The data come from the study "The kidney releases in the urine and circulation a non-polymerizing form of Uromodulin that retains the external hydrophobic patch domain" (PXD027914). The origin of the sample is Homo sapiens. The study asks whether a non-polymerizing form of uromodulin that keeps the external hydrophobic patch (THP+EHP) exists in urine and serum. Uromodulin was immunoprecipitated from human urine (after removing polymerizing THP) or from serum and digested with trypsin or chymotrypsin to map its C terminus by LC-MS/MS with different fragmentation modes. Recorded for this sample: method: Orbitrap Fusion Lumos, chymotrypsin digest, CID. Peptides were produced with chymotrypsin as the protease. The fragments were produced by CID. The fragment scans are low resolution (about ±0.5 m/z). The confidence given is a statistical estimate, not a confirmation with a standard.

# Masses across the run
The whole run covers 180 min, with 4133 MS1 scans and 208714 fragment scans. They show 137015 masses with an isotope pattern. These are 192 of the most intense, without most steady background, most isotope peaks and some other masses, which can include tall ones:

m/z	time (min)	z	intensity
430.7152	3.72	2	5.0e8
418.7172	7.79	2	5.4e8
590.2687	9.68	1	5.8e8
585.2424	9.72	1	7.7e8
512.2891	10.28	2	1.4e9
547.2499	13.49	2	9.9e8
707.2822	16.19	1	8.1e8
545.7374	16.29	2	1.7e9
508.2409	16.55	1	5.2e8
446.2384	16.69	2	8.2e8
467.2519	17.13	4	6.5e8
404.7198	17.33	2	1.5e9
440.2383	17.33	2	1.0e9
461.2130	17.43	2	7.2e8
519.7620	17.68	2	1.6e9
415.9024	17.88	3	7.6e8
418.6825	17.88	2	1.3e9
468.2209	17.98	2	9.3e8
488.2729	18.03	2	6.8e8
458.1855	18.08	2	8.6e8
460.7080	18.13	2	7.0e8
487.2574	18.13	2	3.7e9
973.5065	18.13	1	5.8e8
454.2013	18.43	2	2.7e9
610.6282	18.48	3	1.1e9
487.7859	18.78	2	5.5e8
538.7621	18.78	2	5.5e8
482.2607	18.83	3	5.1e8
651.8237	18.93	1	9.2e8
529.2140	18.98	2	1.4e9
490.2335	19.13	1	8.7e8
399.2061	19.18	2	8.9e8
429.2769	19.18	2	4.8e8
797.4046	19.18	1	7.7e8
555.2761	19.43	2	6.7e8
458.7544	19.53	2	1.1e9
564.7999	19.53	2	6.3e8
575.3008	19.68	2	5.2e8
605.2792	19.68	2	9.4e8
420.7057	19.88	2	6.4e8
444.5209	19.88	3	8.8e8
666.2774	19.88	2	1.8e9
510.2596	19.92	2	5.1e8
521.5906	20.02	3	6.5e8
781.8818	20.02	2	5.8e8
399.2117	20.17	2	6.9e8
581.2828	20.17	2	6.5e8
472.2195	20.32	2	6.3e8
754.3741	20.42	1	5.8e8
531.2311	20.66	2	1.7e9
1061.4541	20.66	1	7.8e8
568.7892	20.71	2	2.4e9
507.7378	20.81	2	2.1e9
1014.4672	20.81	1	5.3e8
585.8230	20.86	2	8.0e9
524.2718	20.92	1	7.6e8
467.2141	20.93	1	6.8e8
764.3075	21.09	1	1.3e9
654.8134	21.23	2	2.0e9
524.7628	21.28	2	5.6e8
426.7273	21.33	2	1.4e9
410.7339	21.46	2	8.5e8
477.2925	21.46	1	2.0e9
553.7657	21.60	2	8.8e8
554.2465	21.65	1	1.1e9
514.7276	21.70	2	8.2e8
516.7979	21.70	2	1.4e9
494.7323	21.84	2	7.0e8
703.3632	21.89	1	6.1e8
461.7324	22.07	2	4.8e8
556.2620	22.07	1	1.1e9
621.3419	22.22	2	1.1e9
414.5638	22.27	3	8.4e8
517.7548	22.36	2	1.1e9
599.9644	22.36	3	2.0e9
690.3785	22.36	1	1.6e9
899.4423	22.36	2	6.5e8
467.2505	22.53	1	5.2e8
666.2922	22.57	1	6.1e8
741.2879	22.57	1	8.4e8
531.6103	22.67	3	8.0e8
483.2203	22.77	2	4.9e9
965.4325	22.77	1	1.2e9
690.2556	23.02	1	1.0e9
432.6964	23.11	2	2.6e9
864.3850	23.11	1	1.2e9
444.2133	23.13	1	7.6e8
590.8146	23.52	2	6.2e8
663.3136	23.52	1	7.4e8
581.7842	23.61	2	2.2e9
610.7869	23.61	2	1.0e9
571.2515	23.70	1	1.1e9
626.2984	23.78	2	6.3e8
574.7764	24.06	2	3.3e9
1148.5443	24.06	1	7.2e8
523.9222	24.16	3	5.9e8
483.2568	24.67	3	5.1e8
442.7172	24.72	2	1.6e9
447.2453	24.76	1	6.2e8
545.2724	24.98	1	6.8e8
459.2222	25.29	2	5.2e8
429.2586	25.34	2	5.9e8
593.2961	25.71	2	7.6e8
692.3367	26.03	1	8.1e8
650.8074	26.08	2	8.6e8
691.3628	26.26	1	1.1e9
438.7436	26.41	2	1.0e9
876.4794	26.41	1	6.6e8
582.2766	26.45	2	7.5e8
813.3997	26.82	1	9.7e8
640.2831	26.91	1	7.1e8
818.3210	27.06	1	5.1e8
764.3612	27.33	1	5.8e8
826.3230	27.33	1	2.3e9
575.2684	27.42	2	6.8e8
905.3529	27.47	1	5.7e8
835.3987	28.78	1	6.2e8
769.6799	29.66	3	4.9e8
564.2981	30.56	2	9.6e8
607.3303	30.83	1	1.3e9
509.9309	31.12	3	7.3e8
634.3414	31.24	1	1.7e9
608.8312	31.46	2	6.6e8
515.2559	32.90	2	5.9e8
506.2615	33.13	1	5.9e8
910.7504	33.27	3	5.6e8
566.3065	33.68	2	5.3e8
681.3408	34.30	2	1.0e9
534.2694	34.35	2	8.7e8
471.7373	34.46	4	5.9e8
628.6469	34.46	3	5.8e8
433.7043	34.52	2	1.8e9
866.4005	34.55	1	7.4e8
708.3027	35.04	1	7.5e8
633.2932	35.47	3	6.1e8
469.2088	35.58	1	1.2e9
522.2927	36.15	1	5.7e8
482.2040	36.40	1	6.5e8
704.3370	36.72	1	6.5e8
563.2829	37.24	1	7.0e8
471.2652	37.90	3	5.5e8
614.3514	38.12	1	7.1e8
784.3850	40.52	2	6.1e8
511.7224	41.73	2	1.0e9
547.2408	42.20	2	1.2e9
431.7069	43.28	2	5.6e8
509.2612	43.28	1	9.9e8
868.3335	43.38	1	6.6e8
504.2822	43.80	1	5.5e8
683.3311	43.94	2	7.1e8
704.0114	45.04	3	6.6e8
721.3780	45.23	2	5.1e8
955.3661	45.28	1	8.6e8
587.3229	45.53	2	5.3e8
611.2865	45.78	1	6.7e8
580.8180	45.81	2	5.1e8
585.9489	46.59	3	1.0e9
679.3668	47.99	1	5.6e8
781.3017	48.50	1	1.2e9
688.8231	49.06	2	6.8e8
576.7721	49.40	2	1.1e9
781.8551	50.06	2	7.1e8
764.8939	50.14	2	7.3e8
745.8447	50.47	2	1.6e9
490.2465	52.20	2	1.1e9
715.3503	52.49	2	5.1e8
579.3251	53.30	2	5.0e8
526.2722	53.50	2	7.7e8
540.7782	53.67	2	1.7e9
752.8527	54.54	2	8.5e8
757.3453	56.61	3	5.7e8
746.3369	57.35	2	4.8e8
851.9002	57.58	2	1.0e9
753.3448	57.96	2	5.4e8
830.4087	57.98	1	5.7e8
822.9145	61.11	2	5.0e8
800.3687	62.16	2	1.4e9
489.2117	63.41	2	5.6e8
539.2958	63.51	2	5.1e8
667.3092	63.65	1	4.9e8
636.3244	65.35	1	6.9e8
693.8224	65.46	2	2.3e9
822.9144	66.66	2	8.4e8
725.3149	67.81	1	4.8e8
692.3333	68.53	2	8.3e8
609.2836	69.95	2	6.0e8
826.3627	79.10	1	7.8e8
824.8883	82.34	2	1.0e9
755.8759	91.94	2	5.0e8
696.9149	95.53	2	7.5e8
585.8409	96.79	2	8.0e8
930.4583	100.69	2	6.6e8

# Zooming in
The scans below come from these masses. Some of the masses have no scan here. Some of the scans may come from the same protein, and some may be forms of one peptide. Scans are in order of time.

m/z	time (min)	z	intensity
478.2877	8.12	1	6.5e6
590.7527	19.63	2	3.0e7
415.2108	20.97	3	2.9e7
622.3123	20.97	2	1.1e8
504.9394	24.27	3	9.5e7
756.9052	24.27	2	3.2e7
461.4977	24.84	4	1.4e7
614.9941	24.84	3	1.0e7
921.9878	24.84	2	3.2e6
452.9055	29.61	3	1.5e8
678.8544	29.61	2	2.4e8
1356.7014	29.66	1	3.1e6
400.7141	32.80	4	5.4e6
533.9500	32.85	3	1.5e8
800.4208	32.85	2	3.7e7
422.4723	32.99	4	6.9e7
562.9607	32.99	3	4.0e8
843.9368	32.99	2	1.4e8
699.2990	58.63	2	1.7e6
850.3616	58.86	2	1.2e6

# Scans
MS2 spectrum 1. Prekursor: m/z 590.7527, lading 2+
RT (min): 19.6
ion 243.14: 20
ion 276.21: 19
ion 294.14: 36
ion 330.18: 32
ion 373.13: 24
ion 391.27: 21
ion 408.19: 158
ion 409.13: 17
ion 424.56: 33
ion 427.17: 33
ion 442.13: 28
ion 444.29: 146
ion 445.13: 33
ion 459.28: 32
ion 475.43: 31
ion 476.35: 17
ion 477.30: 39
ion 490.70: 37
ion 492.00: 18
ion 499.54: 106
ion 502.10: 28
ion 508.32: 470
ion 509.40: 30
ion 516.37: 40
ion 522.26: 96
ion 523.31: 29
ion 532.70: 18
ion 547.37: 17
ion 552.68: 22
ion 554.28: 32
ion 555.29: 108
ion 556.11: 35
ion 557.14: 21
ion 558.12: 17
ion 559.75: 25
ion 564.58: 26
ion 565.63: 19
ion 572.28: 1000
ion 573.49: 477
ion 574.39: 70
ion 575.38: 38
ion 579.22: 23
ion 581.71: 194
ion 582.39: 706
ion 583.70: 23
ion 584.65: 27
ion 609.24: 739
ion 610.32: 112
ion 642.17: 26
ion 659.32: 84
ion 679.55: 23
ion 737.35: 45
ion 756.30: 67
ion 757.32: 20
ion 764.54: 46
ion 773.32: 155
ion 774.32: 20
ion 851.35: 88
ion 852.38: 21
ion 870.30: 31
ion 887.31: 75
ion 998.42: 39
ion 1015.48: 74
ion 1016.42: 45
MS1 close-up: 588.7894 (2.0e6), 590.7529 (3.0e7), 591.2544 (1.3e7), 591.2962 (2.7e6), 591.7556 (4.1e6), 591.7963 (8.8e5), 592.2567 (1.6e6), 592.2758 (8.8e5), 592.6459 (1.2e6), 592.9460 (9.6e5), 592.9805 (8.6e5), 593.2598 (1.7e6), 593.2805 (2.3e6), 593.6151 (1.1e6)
Proposed peptide: NSQNQSNNQF - 0.99
From: Kininogen-1 (KNG1, P01042)
Marked peaks:
mz,ion
294.14,y2
330.18,b3
391.27,y3-17
408.19,y3
409.13,y3 13C
427.17,b4-17
444.29,b4
445.13,b4 13C
522.26,y4
523.31,y4 13C
554.28,b5-18
555.29,b5-17
556.11,b5-17 13C
572.28,b5
581.71,p-18^2
609.24,y5
610.32,y5 13C
659.32,b6
737.35,y6
756.30,b7-17
757.32,b7-17 13C
773.32,b7
774.32,b7 13C
851.35,y7
852.38,y7 13C
870.30,b8-17
887.31,b8
998.42,b9-17
1015.48,b9
1016.42,b9 13C

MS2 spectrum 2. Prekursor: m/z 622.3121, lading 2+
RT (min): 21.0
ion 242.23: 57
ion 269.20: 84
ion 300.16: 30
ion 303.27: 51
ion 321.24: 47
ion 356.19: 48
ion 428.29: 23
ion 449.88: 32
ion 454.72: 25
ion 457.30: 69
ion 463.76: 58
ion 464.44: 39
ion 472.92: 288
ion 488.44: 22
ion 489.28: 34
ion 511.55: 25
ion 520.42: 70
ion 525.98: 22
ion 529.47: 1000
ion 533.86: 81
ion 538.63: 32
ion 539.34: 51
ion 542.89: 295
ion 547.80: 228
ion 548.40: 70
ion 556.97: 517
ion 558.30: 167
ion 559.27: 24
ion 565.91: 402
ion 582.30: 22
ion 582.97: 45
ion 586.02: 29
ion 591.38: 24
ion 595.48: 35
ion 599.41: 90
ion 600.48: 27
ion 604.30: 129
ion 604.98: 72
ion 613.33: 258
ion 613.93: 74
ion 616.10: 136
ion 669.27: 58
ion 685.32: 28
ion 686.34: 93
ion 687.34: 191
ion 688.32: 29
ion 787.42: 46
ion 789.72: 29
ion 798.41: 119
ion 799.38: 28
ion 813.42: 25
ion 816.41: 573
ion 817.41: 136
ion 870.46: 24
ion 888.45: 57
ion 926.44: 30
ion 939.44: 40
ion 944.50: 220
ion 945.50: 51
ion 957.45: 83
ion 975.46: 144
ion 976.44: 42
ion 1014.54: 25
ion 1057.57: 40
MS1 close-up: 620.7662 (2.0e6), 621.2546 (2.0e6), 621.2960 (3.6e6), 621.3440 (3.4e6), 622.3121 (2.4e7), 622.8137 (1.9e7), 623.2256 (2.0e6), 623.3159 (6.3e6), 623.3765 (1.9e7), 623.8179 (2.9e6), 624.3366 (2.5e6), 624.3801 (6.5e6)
Proposed peptide: GEIKEETTSHL - 0.99
From: a variant or close relative of Kininogen-1 (KNG1, P01042)
Marked peaks:
mz,ion
269.20,y2
300.16,b3
356.19,y3
428.29,b4
457.30,y4
472.92,y8^2
529.47,y9^2
539.34,b5-18
556.97,b10^2
558.30,y5
559.27,y5 13C
613.33,p-18^2
686.34,b6
687.34,y6
688.32,y6 13C
787.42,b7
798.41,y7-18
799.38,y7-18 13C
816.41,y7
817.41,y7 13C
870.46,b8-18
888.45,b8
926.44,y8-18
944.50,y8
945.50,y8 13C
957.45,b9-18
975.46,b9
976.44,b9 13C
1057.57,y9

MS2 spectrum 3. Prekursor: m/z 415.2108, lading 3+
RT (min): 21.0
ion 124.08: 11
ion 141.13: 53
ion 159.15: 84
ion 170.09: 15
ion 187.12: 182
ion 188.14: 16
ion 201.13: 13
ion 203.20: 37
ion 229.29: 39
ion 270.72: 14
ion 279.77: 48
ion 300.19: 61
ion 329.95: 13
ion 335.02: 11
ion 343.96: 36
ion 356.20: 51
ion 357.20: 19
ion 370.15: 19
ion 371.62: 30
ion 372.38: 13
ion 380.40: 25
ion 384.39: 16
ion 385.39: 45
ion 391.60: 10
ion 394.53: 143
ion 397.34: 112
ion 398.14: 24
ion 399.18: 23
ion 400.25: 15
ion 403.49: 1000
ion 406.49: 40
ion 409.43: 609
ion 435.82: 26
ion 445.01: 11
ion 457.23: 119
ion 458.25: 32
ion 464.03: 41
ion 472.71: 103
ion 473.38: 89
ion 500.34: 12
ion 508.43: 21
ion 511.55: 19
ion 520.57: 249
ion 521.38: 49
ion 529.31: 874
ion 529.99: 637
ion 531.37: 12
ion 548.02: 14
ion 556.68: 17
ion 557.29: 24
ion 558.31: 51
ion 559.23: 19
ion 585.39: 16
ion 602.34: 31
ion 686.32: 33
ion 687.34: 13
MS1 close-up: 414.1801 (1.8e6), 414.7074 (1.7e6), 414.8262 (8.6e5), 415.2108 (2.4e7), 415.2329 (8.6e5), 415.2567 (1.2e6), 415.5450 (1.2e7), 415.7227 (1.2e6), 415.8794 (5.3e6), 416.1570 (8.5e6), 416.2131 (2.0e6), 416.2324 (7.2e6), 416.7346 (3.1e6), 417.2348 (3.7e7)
The same neutral mass as scan 2, in a different charge state and at about the same time. Shared peaks include that scan's b3, b6, y3, y4, y5, y8^2 and y9^2.
Proposed peptide: GEIKEETTSHL - 0.99
From: a variant or close relative of Kininogen-1 (KNG1, P01042)
Marked peaks:
mz,ion
159.15,a2
187.12,b2
229.29,y4^2
300.19,b3
356.20,y3
394.53,b7^2
409.43,p-18^3
457.23,y4
458.25,y4 13C
472.71,y8^2
520.57,y9-18^2
529.31,y9^2
557.29,b5
558.31,y5
559.23,y5 13C
686.32,b6

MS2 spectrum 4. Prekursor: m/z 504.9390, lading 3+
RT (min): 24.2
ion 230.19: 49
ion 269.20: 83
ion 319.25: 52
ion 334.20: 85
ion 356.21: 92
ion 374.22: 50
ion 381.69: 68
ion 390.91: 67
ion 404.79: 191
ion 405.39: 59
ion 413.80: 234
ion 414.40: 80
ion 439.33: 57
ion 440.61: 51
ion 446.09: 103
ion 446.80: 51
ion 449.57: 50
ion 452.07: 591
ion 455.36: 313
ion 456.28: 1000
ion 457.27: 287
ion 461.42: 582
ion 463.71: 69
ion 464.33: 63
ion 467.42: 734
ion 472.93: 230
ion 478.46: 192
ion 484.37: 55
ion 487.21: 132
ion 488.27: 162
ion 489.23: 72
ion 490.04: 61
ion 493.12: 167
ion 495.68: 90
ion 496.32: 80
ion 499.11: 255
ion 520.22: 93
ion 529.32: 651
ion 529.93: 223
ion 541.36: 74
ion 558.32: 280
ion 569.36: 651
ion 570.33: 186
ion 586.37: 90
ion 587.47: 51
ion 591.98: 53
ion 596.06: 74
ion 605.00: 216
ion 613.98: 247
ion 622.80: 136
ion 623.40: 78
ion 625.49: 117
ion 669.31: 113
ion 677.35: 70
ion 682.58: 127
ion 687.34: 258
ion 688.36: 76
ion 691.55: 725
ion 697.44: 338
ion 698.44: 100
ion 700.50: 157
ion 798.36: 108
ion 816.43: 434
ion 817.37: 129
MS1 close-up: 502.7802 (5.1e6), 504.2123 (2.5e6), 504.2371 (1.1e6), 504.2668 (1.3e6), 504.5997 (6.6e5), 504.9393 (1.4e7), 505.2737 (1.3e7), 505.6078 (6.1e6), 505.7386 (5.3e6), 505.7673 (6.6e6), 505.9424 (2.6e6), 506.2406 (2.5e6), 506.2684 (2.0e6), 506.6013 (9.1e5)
Relative to scan 3, the neutral mass is about 269.18 Da heavier. Recurring here: scan 3's y3, y4, y5 and y8^2. Moved by the same mass: scan 3's b2 to 456.28 (b4 here), b3 to 569.36 (b5 here).
Proposed peptide: RIGEIKEETTSHL - 0.99
From: a variant or close relative of Kininogen-1 (KNG1, P01042)
Marked peaks:
mz,ion
269.20,y2
356.21,y3
404.79,b7-18^2
413.80,b7^2
456.28,b4
457.27,y4
461.42,b12^3
472.93,y8^2
478.46,b8^2
499.11,p-18^3
558.32,y5
569.36,b5
570.33,b5 13C
622.80,b11^2 or y11^2
682.58,b12-18^2
687.34,y6
688.36,y6 13C
691.55,b12^2
697.44,b6
698.44,b6 13C
816.43,y7
817.37,y7 13C

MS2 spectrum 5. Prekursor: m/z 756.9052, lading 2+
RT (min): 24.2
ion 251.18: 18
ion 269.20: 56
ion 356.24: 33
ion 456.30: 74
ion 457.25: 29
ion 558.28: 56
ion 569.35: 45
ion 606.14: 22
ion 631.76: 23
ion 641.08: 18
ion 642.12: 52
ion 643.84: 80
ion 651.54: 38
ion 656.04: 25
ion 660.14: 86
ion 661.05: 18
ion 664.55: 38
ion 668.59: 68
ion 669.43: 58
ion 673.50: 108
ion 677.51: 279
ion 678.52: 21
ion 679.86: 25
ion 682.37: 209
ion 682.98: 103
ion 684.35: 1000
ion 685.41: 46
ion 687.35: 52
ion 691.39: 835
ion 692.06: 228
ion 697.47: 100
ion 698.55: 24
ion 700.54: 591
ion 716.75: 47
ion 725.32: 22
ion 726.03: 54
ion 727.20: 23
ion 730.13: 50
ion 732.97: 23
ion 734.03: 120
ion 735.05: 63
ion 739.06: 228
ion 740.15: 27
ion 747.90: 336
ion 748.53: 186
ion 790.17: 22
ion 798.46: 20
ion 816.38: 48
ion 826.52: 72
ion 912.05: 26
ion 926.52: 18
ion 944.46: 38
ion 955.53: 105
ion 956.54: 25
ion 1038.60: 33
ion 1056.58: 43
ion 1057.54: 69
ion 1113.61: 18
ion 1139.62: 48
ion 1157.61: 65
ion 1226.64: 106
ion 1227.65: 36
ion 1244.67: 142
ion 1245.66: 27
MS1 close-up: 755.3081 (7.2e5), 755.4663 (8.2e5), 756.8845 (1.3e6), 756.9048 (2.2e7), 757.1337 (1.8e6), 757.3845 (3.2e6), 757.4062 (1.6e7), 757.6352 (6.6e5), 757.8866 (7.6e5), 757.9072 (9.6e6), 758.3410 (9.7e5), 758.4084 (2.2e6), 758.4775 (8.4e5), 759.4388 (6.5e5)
The same neutral mass as scan 4, at another charge and at about the same time. Recurring here: that scan's b6, b12^2, y2, y3, y4, y5, y6 and y7.
Proposed peptide: RIGEIKEETTSHL - 0.99
From: a variant or close relative of Kininogen-1 (KNG1, P01042)
Marked peaks:
mz,ion
251.18,y2-18
269.20,y2
356.24,y3
456.30,b4
457.25,y4
558.28,y5
569.35,b5
682.37,b12-18^2
687.35,y6
691.39,b12^2
697.47,b6
698.55,b6 13C
747.90,p-18^2
816.38,y7
826.52,b7
926.52,y8-18
944.46,y8
955.53,b8
956.54,b8 13C
1038.60,b9-18
1056.58,b9
1057.54,y9
1139.62,b10-18
1157.61,b10
1226.64,b11-18 or y11-17
1244.67,b11
1245.66,b11 13C

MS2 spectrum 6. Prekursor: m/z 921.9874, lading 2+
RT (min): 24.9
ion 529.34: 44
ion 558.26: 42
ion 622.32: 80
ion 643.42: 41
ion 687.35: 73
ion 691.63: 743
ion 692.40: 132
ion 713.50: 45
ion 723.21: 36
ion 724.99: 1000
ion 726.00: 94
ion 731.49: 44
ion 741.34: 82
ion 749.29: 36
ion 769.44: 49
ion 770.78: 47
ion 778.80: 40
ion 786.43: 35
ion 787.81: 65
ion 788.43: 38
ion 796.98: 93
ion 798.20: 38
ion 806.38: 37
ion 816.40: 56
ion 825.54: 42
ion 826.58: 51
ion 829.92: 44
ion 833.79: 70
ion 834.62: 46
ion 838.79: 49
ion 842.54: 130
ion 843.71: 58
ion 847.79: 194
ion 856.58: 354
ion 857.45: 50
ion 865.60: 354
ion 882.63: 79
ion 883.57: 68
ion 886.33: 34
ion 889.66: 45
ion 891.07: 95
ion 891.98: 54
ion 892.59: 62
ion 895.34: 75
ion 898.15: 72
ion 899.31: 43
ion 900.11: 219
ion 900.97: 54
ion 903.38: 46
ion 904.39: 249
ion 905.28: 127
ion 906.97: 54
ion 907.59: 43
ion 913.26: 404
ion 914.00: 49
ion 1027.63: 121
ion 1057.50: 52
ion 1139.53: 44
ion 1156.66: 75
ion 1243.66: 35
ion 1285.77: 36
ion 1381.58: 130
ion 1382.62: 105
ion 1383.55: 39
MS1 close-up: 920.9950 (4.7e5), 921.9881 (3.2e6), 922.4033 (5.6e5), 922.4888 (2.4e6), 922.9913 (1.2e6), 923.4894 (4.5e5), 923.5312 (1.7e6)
Compared with scan 5, this peptide measures about 330.16 Da heavier. The peaks in common include that scan's y5, y6, y7 and y9. Moved by the same mass, divided by the ion's charge: that scan's b4 to 786.43 (b7 here), b6 to 1027.63 (b9 here), b7 to 1156.66 (b10 here), b8 to 1285.77 (b11 here), b12^2 to 856.58 (b15^2 here).
Proposed peptide: RSSRIGEIKEETTSHL - 0.99
From: a variant or close relative of Kininogen-1 (KNG1, P01042)
Marked peaks:
mz,ion
558.26,y5
622.32,y11^2
687.35,y6
769.44,b7-17
786.43,b7
816.40,y7
856.58,b15^2
882.63,b8-17
913.26,p-18^2
1027.63,b9
1057.50,y9
1139.53,b10-17
1156.66,b10
1243.66,y11
1285.77,b11

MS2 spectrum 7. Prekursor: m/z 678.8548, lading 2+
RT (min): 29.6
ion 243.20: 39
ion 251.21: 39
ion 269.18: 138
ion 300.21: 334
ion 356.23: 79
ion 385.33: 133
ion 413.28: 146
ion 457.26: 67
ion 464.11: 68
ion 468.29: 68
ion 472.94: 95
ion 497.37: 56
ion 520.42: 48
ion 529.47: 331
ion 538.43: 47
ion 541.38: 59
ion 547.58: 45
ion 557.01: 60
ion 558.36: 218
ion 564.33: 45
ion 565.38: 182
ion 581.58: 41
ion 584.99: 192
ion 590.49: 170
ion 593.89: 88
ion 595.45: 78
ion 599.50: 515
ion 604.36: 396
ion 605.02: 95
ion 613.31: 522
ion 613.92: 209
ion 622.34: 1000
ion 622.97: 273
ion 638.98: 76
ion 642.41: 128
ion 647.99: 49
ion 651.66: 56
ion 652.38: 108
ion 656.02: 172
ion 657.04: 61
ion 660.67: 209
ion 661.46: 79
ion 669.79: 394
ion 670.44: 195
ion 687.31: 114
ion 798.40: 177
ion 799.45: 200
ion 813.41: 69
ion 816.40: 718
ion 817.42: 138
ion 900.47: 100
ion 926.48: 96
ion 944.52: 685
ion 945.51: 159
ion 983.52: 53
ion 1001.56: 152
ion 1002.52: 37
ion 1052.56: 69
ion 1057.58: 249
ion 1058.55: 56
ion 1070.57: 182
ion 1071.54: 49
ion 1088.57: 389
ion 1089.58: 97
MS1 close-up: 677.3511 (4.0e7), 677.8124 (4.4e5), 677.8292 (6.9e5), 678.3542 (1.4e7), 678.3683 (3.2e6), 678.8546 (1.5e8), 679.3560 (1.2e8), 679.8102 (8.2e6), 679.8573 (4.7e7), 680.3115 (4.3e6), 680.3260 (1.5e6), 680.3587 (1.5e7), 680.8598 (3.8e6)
Relative to scan 3, this peptide measures about 113.08 Da heavier. Shared peaks include that scan's y3, y4, y5, y8^2 and y9^2. Shifted by that mass: that scan's b2 to 300.21 (b3 here), b3 to 413.28 (b4 here), b5 to 670.44 (b6 here), b6 to 799.45 (b7 here).
Proposed peptide: IGEIKEETTSHL - 0.99
From: a variant or close relative of Kininogen-1 (KNG1, P01042)
Marked peaks:
mz,ion
251.21,y2-18
269.18,y2
300.21,b3
356.23,y3
385.33,a4
413.28,b4
457.26,y4
472.94,y8^2
529.47,y9^2
541.38,b5
558.36,y5
584.99,y10-18^2
593.89,y10^2
613.31,b11^2 or y11-18^2
622.34,y11^2
642.41,a6
652.38,b6-18
669.79,p-18^2
670.44,b6
687.31,y6
798.40,y7-18
799.45,b7
816.40,y7
817.42,y7 13C
900.47,b8
926.48,y8-18
944.52,y8
945.51,y8 13C
983.52,b9-18
1001.56,b9
1002.52,b9 13C
1057.58,y9
1058.55,y9 13C
1070.57,b10-18
1088.57,b10
1089.58,b10 13C

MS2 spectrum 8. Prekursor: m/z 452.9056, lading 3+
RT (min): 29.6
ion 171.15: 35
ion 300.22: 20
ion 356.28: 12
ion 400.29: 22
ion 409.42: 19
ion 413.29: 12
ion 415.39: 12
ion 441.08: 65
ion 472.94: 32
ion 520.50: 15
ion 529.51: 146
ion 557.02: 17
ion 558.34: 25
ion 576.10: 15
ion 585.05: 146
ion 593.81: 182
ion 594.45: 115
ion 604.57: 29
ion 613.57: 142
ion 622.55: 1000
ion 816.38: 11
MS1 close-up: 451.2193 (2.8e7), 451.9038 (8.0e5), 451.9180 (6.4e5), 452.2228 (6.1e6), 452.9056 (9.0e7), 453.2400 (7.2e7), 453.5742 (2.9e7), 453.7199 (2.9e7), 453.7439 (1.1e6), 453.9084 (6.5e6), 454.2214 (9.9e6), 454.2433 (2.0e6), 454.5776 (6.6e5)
Same neutral mass as scan 7, at another charge and at about the same time. Recurring here: that scan's b4, y3, y5, y7, y8^2, y9^2, y10^2 and y11^2.
Proposed peptide: IGEIKEETTSHL - 0.99
From: a variant or close relative of Kininogen-1 (KNG1, P01042)
Marked peaks:
mz,ion
171.15,b2
300.22,b3
356.28,y3
400.29,b7^2
413.29,b4
472.94,y8^2
529.51,y9^2
558.34,y5
585.05,y10-18^2
593.81,y10^2
604.57,b11-18^2
613.57,b11^2 or y11-18^2
622.55,y11^2
816.38,y7

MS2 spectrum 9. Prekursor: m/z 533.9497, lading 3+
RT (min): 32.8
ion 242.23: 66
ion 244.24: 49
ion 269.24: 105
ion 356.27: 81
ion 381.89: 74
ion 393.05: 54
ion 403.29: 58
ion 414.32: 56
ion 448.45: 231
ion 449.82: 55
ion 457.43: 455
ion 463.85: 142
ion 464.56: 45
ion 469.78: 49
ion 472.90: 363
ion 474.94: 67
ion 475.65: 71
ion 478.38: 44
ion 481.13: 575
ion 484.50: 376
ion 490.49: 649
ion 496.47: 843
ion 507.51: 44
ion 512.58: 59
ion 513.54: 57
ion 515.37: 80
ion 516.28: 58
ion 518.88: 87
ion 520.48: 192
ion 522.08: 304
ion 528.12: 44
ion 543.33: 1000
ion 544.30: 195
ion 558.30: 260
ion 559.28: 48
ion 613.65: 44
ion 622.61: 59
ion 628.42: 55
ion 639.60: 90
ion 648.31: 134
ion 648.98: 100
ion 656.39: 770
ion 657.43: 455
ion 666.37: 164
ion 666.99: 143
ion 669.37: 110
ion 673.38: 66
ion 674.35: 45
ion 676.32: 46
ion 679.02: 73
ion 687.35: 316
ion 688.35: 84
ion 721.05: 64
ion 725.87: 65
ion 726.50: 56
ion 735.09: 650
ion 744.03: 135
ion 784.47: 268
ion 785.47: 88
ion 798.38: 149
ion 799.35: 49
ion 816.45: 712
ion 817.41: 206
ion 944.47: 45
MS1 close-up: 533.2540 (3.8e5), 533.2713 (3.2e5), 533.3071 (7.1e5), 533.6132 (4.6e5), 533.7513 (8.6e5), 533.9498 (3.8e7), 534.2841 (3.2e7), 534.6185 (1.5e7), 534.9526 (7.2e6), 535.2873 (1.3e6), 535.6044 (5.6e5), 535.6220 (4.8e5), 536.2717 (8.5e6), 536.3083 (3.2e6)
Against scan 5, this peptide measures about 87.03 Da heavier. Recurring here: scan 5's y2, y3, y5, y6, y7 and y8. Shifted by that mass, divided by the ion's charge: scan 5's b4 to 543.33 (b5 here), b5 to 656.39 (b6 here), b6 to 784.47 (b7 here), b12^2 to 735.09 (b13^2 here).
Proposed peptide: SRIGEIKEETTSHL - 0.99
From: a variant or close relative of Kininogen-1 (KNG1, P01042)
Marked peaks:
mz,ion
244.24,b2
269.24,y2
356.27,y3
414.32,b4
448.45,b8-18^2
457.43,b8^2
463.85,y8-18^2
472.90,y8^2
490.49,b13^3
520.48,y9-18^2
522.08,b9^2
543.33,b5
544.30,b5 13C
558.30,y5
559.28,y5 13C
628.42,a6
656.39,b6
666.37,b12^2
669.37,y6-18
679.02,y12^2
687.35,y6
688.35,y6 13C
735.09,b13^2
784.47,b7
785.47,b7 13C
798.38,y7-18
799.35,y7-18 13C
816.45,y7
817.41,y7 13C
944.47,y8

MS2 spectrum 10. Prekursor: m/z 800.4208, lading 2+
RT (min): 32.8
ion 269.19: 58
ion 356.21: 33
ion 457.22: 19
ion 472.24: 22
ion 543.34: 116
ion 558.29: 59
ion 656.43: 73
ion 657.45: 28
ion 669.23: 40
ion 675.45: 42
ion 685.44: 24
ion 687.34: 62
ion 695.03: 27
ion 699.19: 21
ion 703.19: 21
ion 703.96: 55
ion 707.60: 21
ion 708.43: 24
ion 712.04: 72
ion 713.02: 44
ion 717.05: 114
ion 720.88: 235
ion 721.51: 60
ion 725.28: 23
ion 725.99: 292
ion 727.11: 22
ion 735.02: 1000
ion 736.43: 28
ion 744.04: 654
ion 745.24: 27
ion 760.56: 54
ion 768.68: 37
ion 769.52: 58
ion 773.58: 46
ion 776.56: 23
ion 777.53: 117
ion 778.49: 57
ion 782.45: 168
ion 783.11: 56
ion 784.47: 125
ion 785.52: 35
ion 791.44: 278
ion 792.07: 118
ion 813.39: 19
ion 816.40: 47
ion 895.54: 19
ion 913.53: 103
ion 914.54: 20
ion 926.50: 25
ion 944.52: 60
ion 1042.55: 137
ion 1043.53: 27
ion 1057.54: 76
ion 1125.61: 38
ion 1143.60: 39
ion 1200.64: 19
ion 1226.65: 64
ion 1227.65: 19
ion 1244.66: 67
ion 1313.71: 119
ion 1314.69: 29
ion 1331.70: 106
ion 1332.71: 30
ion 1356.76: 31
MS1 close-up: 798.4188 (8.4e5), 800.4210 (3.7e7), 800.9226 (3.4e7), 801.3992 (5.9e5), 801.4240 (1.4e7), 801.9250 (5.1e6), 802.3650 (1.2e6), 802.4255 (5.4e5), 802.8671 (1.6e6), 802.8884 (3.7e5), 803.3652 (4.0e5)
Same neutral mass as scan 9, in a different charge state and at about the same time. Shared peaks include that scan's b7, b13^2, y2, y3, y5, y6, y7 and y8.
Proposed peptide: SRIGEIKEETTSHL - 0.99
From: a variant or close relative of Kininogen-1 (KNG1, P01042)
Marked peaks:
mz,ion
269.19,y2
356.21,y3
457.22,y4
543.34,b5
558.29,y5
656.43,b6
657.45,b6 13C
687.34,y6
725.99,b13-18^2
735.02,b13^2
784.47,b7
785.52,b7 13C
791.44,p-18^2
816.40,y7
895.54,b8-18
913.53,b8
914.54,b8 13C
926.50,y8-18
944.52,y8
1042.55,b9
1043.53,b9 13C
1057.54,y9
1125.61,b10-18
1143.60,b10
1244.66,b11
1313.71,b12-18
1331.70,b12
1332.71,b12 13C
1356.76,y12

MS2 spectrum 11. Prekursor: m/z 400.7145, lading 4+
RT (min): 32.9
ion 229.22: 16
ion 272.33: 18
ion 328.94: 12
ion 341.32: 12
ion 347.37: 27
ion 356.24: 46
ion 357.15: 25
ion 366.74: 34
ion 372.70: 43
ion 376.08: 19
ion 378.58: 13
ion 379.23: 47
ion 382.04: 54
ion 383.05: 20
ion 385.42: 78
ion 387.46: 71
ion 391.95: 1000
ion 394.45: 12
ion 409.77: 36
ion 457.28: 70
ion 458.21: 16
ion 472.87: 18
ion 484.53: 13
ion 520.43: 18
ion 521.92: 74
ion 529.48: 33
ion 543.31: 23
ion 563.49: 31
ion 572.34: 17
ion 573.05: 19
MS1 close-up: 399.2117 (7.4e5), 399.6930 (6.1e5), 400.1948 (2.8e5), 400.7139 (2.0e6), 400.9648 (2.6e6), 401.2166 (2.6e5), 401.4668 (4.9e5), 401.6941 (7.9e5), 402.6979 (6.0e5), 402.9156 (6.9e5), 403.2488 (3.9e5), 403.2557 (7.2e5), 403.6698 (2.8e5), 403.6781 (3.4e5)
The same neutral mass as scan 9, at another charge and at about the same time. Shared peaks include that scan's b5, b9^2 and y3.
Proposed peptide: SRIGEIKEETTSHL - 0.90
From: a variant or close relative of Kininogen-1 (KNG1, P01042)
Marked peaks:
mz,ion
356.24,y3
521.92,b9^2
529.48,y9^2
543.31,b5

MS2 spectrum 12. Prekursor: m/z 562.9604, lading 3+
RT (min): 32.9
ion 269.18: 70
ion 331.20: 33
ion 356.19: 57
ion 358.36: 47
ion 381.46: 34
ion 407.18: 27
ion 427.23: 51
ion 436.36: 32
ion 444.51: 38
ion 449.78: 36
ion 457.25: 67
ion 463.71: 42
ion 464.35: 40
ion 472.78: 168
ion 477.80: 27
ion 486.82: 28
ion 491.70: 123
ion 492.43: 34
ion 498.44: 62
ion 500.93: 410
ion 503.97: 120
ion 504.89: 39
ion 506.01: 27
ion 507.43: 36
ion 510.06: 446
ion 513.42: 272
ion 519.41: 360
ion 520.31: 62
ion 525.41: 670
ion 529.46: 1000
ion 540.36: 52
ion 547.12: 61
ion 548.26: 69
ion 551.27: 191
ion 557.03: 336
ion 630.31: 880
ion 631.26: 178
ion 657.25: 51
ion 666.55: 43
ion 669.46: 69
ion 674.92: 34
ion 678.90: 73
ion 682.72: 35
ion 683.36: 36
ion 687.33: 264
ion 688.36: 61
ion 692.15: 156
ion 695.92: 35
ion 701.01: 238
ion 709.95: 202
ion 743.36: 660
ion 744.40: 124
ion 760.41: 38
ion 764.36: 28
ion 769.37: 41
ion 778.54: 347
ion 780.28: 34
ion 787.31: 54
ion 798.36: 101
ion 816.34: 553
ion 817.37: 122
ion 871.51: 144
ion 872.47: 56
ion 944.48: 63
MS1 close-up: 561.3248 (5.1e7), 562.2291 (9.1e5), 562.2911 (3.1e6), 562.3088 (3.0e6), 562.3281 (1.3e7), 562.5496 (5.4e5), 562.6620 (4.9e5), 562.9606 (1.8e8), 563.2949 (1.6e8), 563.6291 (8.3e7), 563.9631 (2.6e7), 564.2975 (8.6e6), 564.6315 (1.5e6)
Against scan 11, the neutral mass is about 87.03 Da heavier. Recurring here: that scan's y3 and y9^2. Shifted by that mass: that scan's b5 to 630.31 (b6 here).
Proposed peptide: SSRIGEIKEETTSHL - 0.99
From: a variant or close relative of Kininogen-1 (KNG1, P01042)
Marked peaks:
mz,ion
269.18,y2
331.20,b3
356.19,y3
436.36,b8^2
457.25,y4
472.78,y8^2
491.70,b9-18^2
500.93,b9^2
519.41,b14^3
529.46,y9^2
557.03,p-18^3
630.31,b6
631.26,b6 13C
678.90,y12^2
687.33,y6
688.36,y6 13C
701.01,b13-18^2
709.95,b13^2
743.36,b7
744.40,b7 13C
778.54,b14^2
798.36,y7-18
816.34,y7
817.37,y7 13C
871.51,b8
872.47,b8 13C
944.48,y8

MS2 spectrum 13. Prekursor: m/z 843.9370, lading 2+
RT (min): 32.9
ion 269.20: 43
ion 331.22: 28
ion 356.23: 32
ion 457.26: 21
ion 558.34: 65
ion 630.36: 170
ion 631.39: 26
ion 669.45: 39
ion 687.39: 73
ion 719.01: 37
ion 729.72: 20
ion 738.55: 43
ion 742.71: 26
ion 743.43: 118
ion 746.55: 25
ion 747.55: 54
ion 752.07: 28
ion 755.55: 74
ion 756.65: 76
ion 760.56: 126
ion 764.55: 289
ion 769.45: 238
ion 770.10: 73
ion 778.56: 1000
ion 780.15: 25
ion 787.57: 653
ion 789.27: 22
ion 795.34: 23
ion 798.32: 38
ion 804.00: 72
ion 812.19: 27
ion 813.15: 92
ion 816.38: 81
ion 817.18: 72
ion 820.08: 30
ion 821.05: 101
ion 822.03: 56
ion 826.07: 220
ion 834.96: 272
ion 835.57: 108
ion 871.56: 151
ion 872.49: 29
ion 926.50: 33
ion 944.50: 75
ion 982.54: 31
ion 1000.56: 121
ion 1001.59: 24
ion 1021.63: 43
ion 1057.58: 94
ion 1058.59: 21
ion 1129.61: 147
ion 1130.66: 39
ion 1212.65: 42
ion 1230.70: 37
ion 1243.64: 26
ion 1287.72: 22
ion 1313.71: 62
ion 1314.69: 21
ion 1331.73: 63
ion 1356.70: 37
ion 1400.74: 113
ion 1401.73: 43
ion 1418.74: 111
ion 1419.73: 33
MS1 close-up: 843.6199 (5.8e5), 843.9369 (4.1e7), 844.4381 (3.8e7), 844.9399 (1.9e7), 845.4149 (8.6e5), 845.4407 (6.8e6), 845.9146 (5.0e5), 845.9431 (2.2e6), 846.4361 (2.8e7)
Same neutral mass as scan 12, in a different charge state and at about the same time. Recurring here: that scan's b8, b14^2, y2, y3, y4, y6, y7 and y8.
Proposed peptide: SSRIGEIKEETTSHL - 0.99
From: a variant or close relative of Kininogen-1 (KNG1, P01042)
Marked peaks:
mz,ion
269.20,y2
331.22,b3
356.23,y3
457.26,y4
558.34,y5
630.36,b6
631.39,b6 13C
687.39,y6
743.43,b7
769.45,b14-18^2
778.56,b14^2
798.32,y7-18
816.38,y7
834.96,p-18^2
871.56,b8
872.49,b8 13C
926.50,y8-18
944.50,y8
982.54,b9-18
1000.56,b9
1001.59,b9 13C
1057.58,y9
1058.59,y9 13C
1129.61,b10
1130.66,b10 13C
1212.65,b11-18
1230.70,b11
1243.64,y11
1313.71,b12-18
1331.73,b12
1356.70,y12
1400.74,b13-18
1418.74,b13
1419.73,b13 13C

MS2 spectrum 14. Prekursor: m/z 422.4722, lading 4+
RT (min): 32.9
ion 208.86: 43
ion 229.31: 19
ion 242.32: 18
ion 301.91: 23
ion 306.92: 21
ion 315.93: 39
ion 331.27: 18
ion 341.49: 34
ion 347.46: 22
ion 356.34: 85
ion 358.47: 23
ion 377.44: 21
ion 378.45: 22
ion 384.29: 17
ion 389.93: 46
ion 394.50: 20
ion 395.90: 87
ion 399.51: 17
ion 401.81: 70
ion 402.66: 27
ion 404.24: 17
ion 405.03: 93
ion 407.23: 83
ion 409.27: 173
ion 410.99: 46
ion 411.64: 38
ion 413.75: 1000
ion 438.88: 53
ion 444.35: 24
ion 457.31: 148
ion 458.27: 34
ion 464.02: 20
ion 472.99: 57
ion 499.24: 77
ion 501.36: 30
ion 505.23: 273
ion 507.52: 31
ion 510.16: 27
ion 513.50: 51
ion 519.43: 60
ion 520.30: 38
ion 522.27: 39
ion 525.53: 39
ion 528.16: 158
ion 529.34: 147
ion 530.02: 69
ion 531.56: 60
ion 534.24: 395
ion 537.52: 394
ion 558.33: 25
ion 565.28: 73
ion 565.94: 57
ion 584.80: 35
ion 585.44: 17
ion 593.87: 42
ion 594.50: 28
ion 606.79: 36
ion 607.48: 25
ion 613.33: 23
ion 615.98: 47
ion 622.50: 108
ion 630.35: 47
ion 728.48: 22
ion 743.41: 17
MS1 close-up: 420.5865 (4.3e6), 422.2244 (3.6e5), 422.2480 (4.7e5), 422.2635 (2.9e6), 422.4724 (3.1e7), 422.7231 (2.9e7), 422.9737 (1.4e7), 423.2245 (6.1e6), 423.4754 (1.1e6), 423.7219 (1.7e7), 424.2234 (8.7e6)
The same neutral mass as scan 13, at another charge and at about the same time. The peaks in common include scan 13's b6, b7, y3, y4 and y5.
Proposed peptide: SSRIGEIKEETTSHL - 0.99
From: a variant or close relative of Kininogen-1 (KNG1, P01042)
Marked peaks:
mz,ion
356.34,y3
444.35,b4
457.31,y4
458.27,y4 13C
501.36,b5
505.23,y13^3
528.16,y14-18^3
534.24,y14^3
558.33,y5
622.50,y11^2
630.35,b6
743.41,b7

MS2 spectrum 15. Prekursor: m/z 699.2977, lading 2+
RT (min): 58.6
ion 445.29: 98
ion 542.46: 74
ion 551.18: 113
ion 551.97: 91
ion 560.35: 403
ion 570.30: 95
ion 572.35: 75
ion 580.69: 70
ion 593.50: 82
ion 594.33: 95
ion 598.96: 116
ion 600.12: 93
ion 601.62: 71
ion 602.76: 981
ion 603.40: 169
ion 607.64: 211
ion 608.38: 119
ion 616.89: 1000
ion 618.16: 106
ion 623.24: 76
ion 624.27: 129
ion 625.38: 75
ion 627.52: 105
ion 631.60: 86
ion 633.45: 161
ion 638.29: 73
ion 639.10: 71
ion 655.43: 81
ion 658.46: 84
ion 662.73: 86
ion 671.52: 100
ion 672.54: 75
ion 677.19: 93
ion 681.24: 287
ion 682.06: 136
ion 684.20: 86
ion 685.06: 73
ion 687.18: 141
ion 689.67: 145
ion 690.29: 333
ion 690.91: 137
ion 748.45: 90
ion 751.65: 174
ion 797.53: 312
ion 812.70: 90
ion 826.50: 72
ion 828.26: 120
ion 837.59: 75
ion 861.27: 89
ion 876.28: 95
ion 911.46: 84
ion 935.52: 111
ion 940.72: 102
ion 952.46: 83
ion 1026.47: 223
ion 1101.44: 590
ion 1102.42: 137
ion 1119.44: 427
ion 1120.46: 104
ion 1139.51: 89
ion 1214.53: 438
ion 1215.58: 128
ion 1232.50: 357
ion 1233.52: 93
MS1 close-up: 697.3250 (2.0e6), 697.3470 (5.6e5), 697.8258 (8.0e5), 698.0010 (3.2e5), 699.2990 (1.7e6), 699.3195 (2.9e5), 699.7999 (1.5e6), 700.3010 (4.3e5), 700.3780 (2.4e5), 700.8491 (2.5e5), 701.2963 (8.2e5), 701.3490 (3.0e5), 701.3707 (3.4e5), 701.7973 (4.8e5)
Proposed peptide: EEIDC[Carbamidomethyl]NDKDLF - 0.99
From: Kininogen-1 (KNG1, P01042)
Marked peaks:
mz,ion
560.35,b9^2
570.30,y9^2
616.89,b10^2
690.29,p-18^2
876.28,b7
911.46,y7
1026.47,y8
1101.44,b9-18
1119.44,b9
1120.46,b9 13C
1139.51,y9
1214.53,b10-18
1215.58,b10-18 13C
1232.50,b10
1233.52,b10 13C

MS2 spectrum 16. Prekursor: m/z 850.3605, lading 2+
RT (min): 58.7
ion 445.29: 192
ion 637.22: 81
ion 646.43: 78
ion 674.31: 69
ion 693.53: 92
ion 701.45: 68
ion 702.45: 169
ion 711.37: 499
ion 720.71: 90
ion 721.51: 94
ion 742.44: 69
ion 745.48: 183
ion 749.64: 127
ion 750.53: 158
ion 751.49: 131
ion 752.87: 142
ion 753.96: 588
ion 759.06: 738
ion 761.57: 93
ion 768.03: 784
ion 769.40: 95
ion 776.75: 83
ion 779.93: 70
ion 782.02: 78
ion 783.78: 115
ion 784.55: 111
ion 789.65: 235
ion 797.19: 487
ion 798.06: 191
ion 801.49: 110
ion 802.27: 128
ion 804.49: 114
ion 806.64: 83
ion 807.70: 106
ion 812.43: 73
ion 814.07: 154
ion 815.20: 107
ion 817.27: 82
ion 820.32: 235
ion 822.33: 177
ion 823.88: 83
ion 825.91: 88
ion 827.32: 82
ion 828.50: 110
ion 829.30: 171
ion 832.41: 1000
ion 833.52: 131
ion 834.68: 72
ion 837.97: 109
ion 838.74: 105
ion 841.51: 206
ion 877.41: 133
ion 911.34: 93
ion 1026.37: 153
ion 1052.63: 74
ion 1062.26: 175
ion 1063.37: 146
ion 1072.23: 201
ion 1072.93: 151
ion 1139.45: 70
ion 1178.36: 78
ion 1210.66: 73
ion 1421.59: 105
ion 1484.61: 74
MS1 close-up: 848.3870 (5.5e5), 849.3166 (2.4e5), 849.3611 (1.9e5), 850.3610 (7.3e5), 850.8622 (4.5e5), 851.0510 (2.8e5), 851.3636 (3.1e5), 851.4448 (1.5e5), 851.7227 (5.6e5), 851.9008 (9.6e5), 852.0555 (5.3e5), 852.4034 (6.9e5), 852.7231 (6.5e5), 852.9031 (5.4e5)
Against scan 15, the neutral mass is about 302.13 Da heavier. The peaks in common include that scan's y7, y8 and y9. Moved by the same mass, divided by the ion's charge: that scan's b7 to 1178.36 (b10 here), b9 to 1421.59 (b12 here), b9^2 to 711.37 (b12^2 here), b10^2 to 768.03 (b13^2 here).
Proposed peptide: SQSEEIDC[Carbamidomethyl]NDKDLF - 0.99
From: Kininogen-1 (KNG1, P01042)
Marked peaks:
mz,ion
637.22,y5
646.43,a6
674.31,b6
711.37,b12^2
768.03,b13^2
841.51,p-18^2
911.34,y7
1026.37,y8
1139.45,y9
1178.36,b10
1421.59,b12
1484.61,y12

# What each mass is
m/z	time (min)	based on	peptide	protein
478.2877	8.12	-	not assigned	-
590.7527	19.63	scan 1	NSQNQSNNQF	KNG1
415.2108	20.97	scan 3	GEIKEETTSHL	a variant or close relative of KNG1
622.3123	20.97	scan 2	GEIKEETTSHL	a variant or close relative of KNG1
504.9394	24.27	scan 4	RIGEIKEETTSHL	a variant or close relative of KNG1
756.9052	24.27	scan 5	RIGEIKEETTSHL	a variant or close relative of KNG1
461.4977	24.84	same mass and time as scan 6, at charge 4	RSSRIGEIKEETTSHL	a variant or close relative of KNG1
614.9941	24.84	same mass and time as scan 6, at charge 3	RSSRIGEIKEETTSHL	a variant or close relative of KNG1
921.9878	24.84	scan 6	RSSRIGEIKEETTSHL	a variant or close relative of KNG1
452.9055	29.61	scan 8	IGEIKEETTSHL	a variant or close relative of KNG1
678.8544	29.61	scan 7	IGEIKEETTSHL	a variant or close relative of KNG1
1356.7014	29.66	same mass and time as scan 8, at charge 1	IGEIKEETTSHL	a variant or close relative of KNG1
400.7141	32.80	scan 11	SRIGEIKEETTSHL	a variant or close relative of KNG1
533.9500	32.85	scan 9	SRIGEIKEETTSHL	a variant or close relative of KNG1
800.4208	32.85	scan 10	SRIGEIKEETTSHL	a variant or close relative of KNG1
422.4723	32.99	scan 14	SSRIGEIKEETTSHL	a variant or close relative of KNG1
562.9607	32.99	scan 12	SSRIGEIKEETTSHL	a variant or close relative of KNG1
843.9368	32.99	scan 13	SSRIGEIKEETTSHL	a variant or close relative of KNG1
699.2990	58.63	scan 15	EEIDC[Carbamidomethyl]NDKDLF	KNG1
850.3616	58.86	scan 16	SQSEEIDC[Carbamidomethyl]NDKDLF	KNG1

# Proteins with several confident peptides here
- Scans 1, 2, 3, 4, 5, 6, 7, 8, 9, 10, 11, 12, 13, 14, 15 and 16: 9 peptides of Kininogen-1 (KNG1, P01042) or of its close relatives.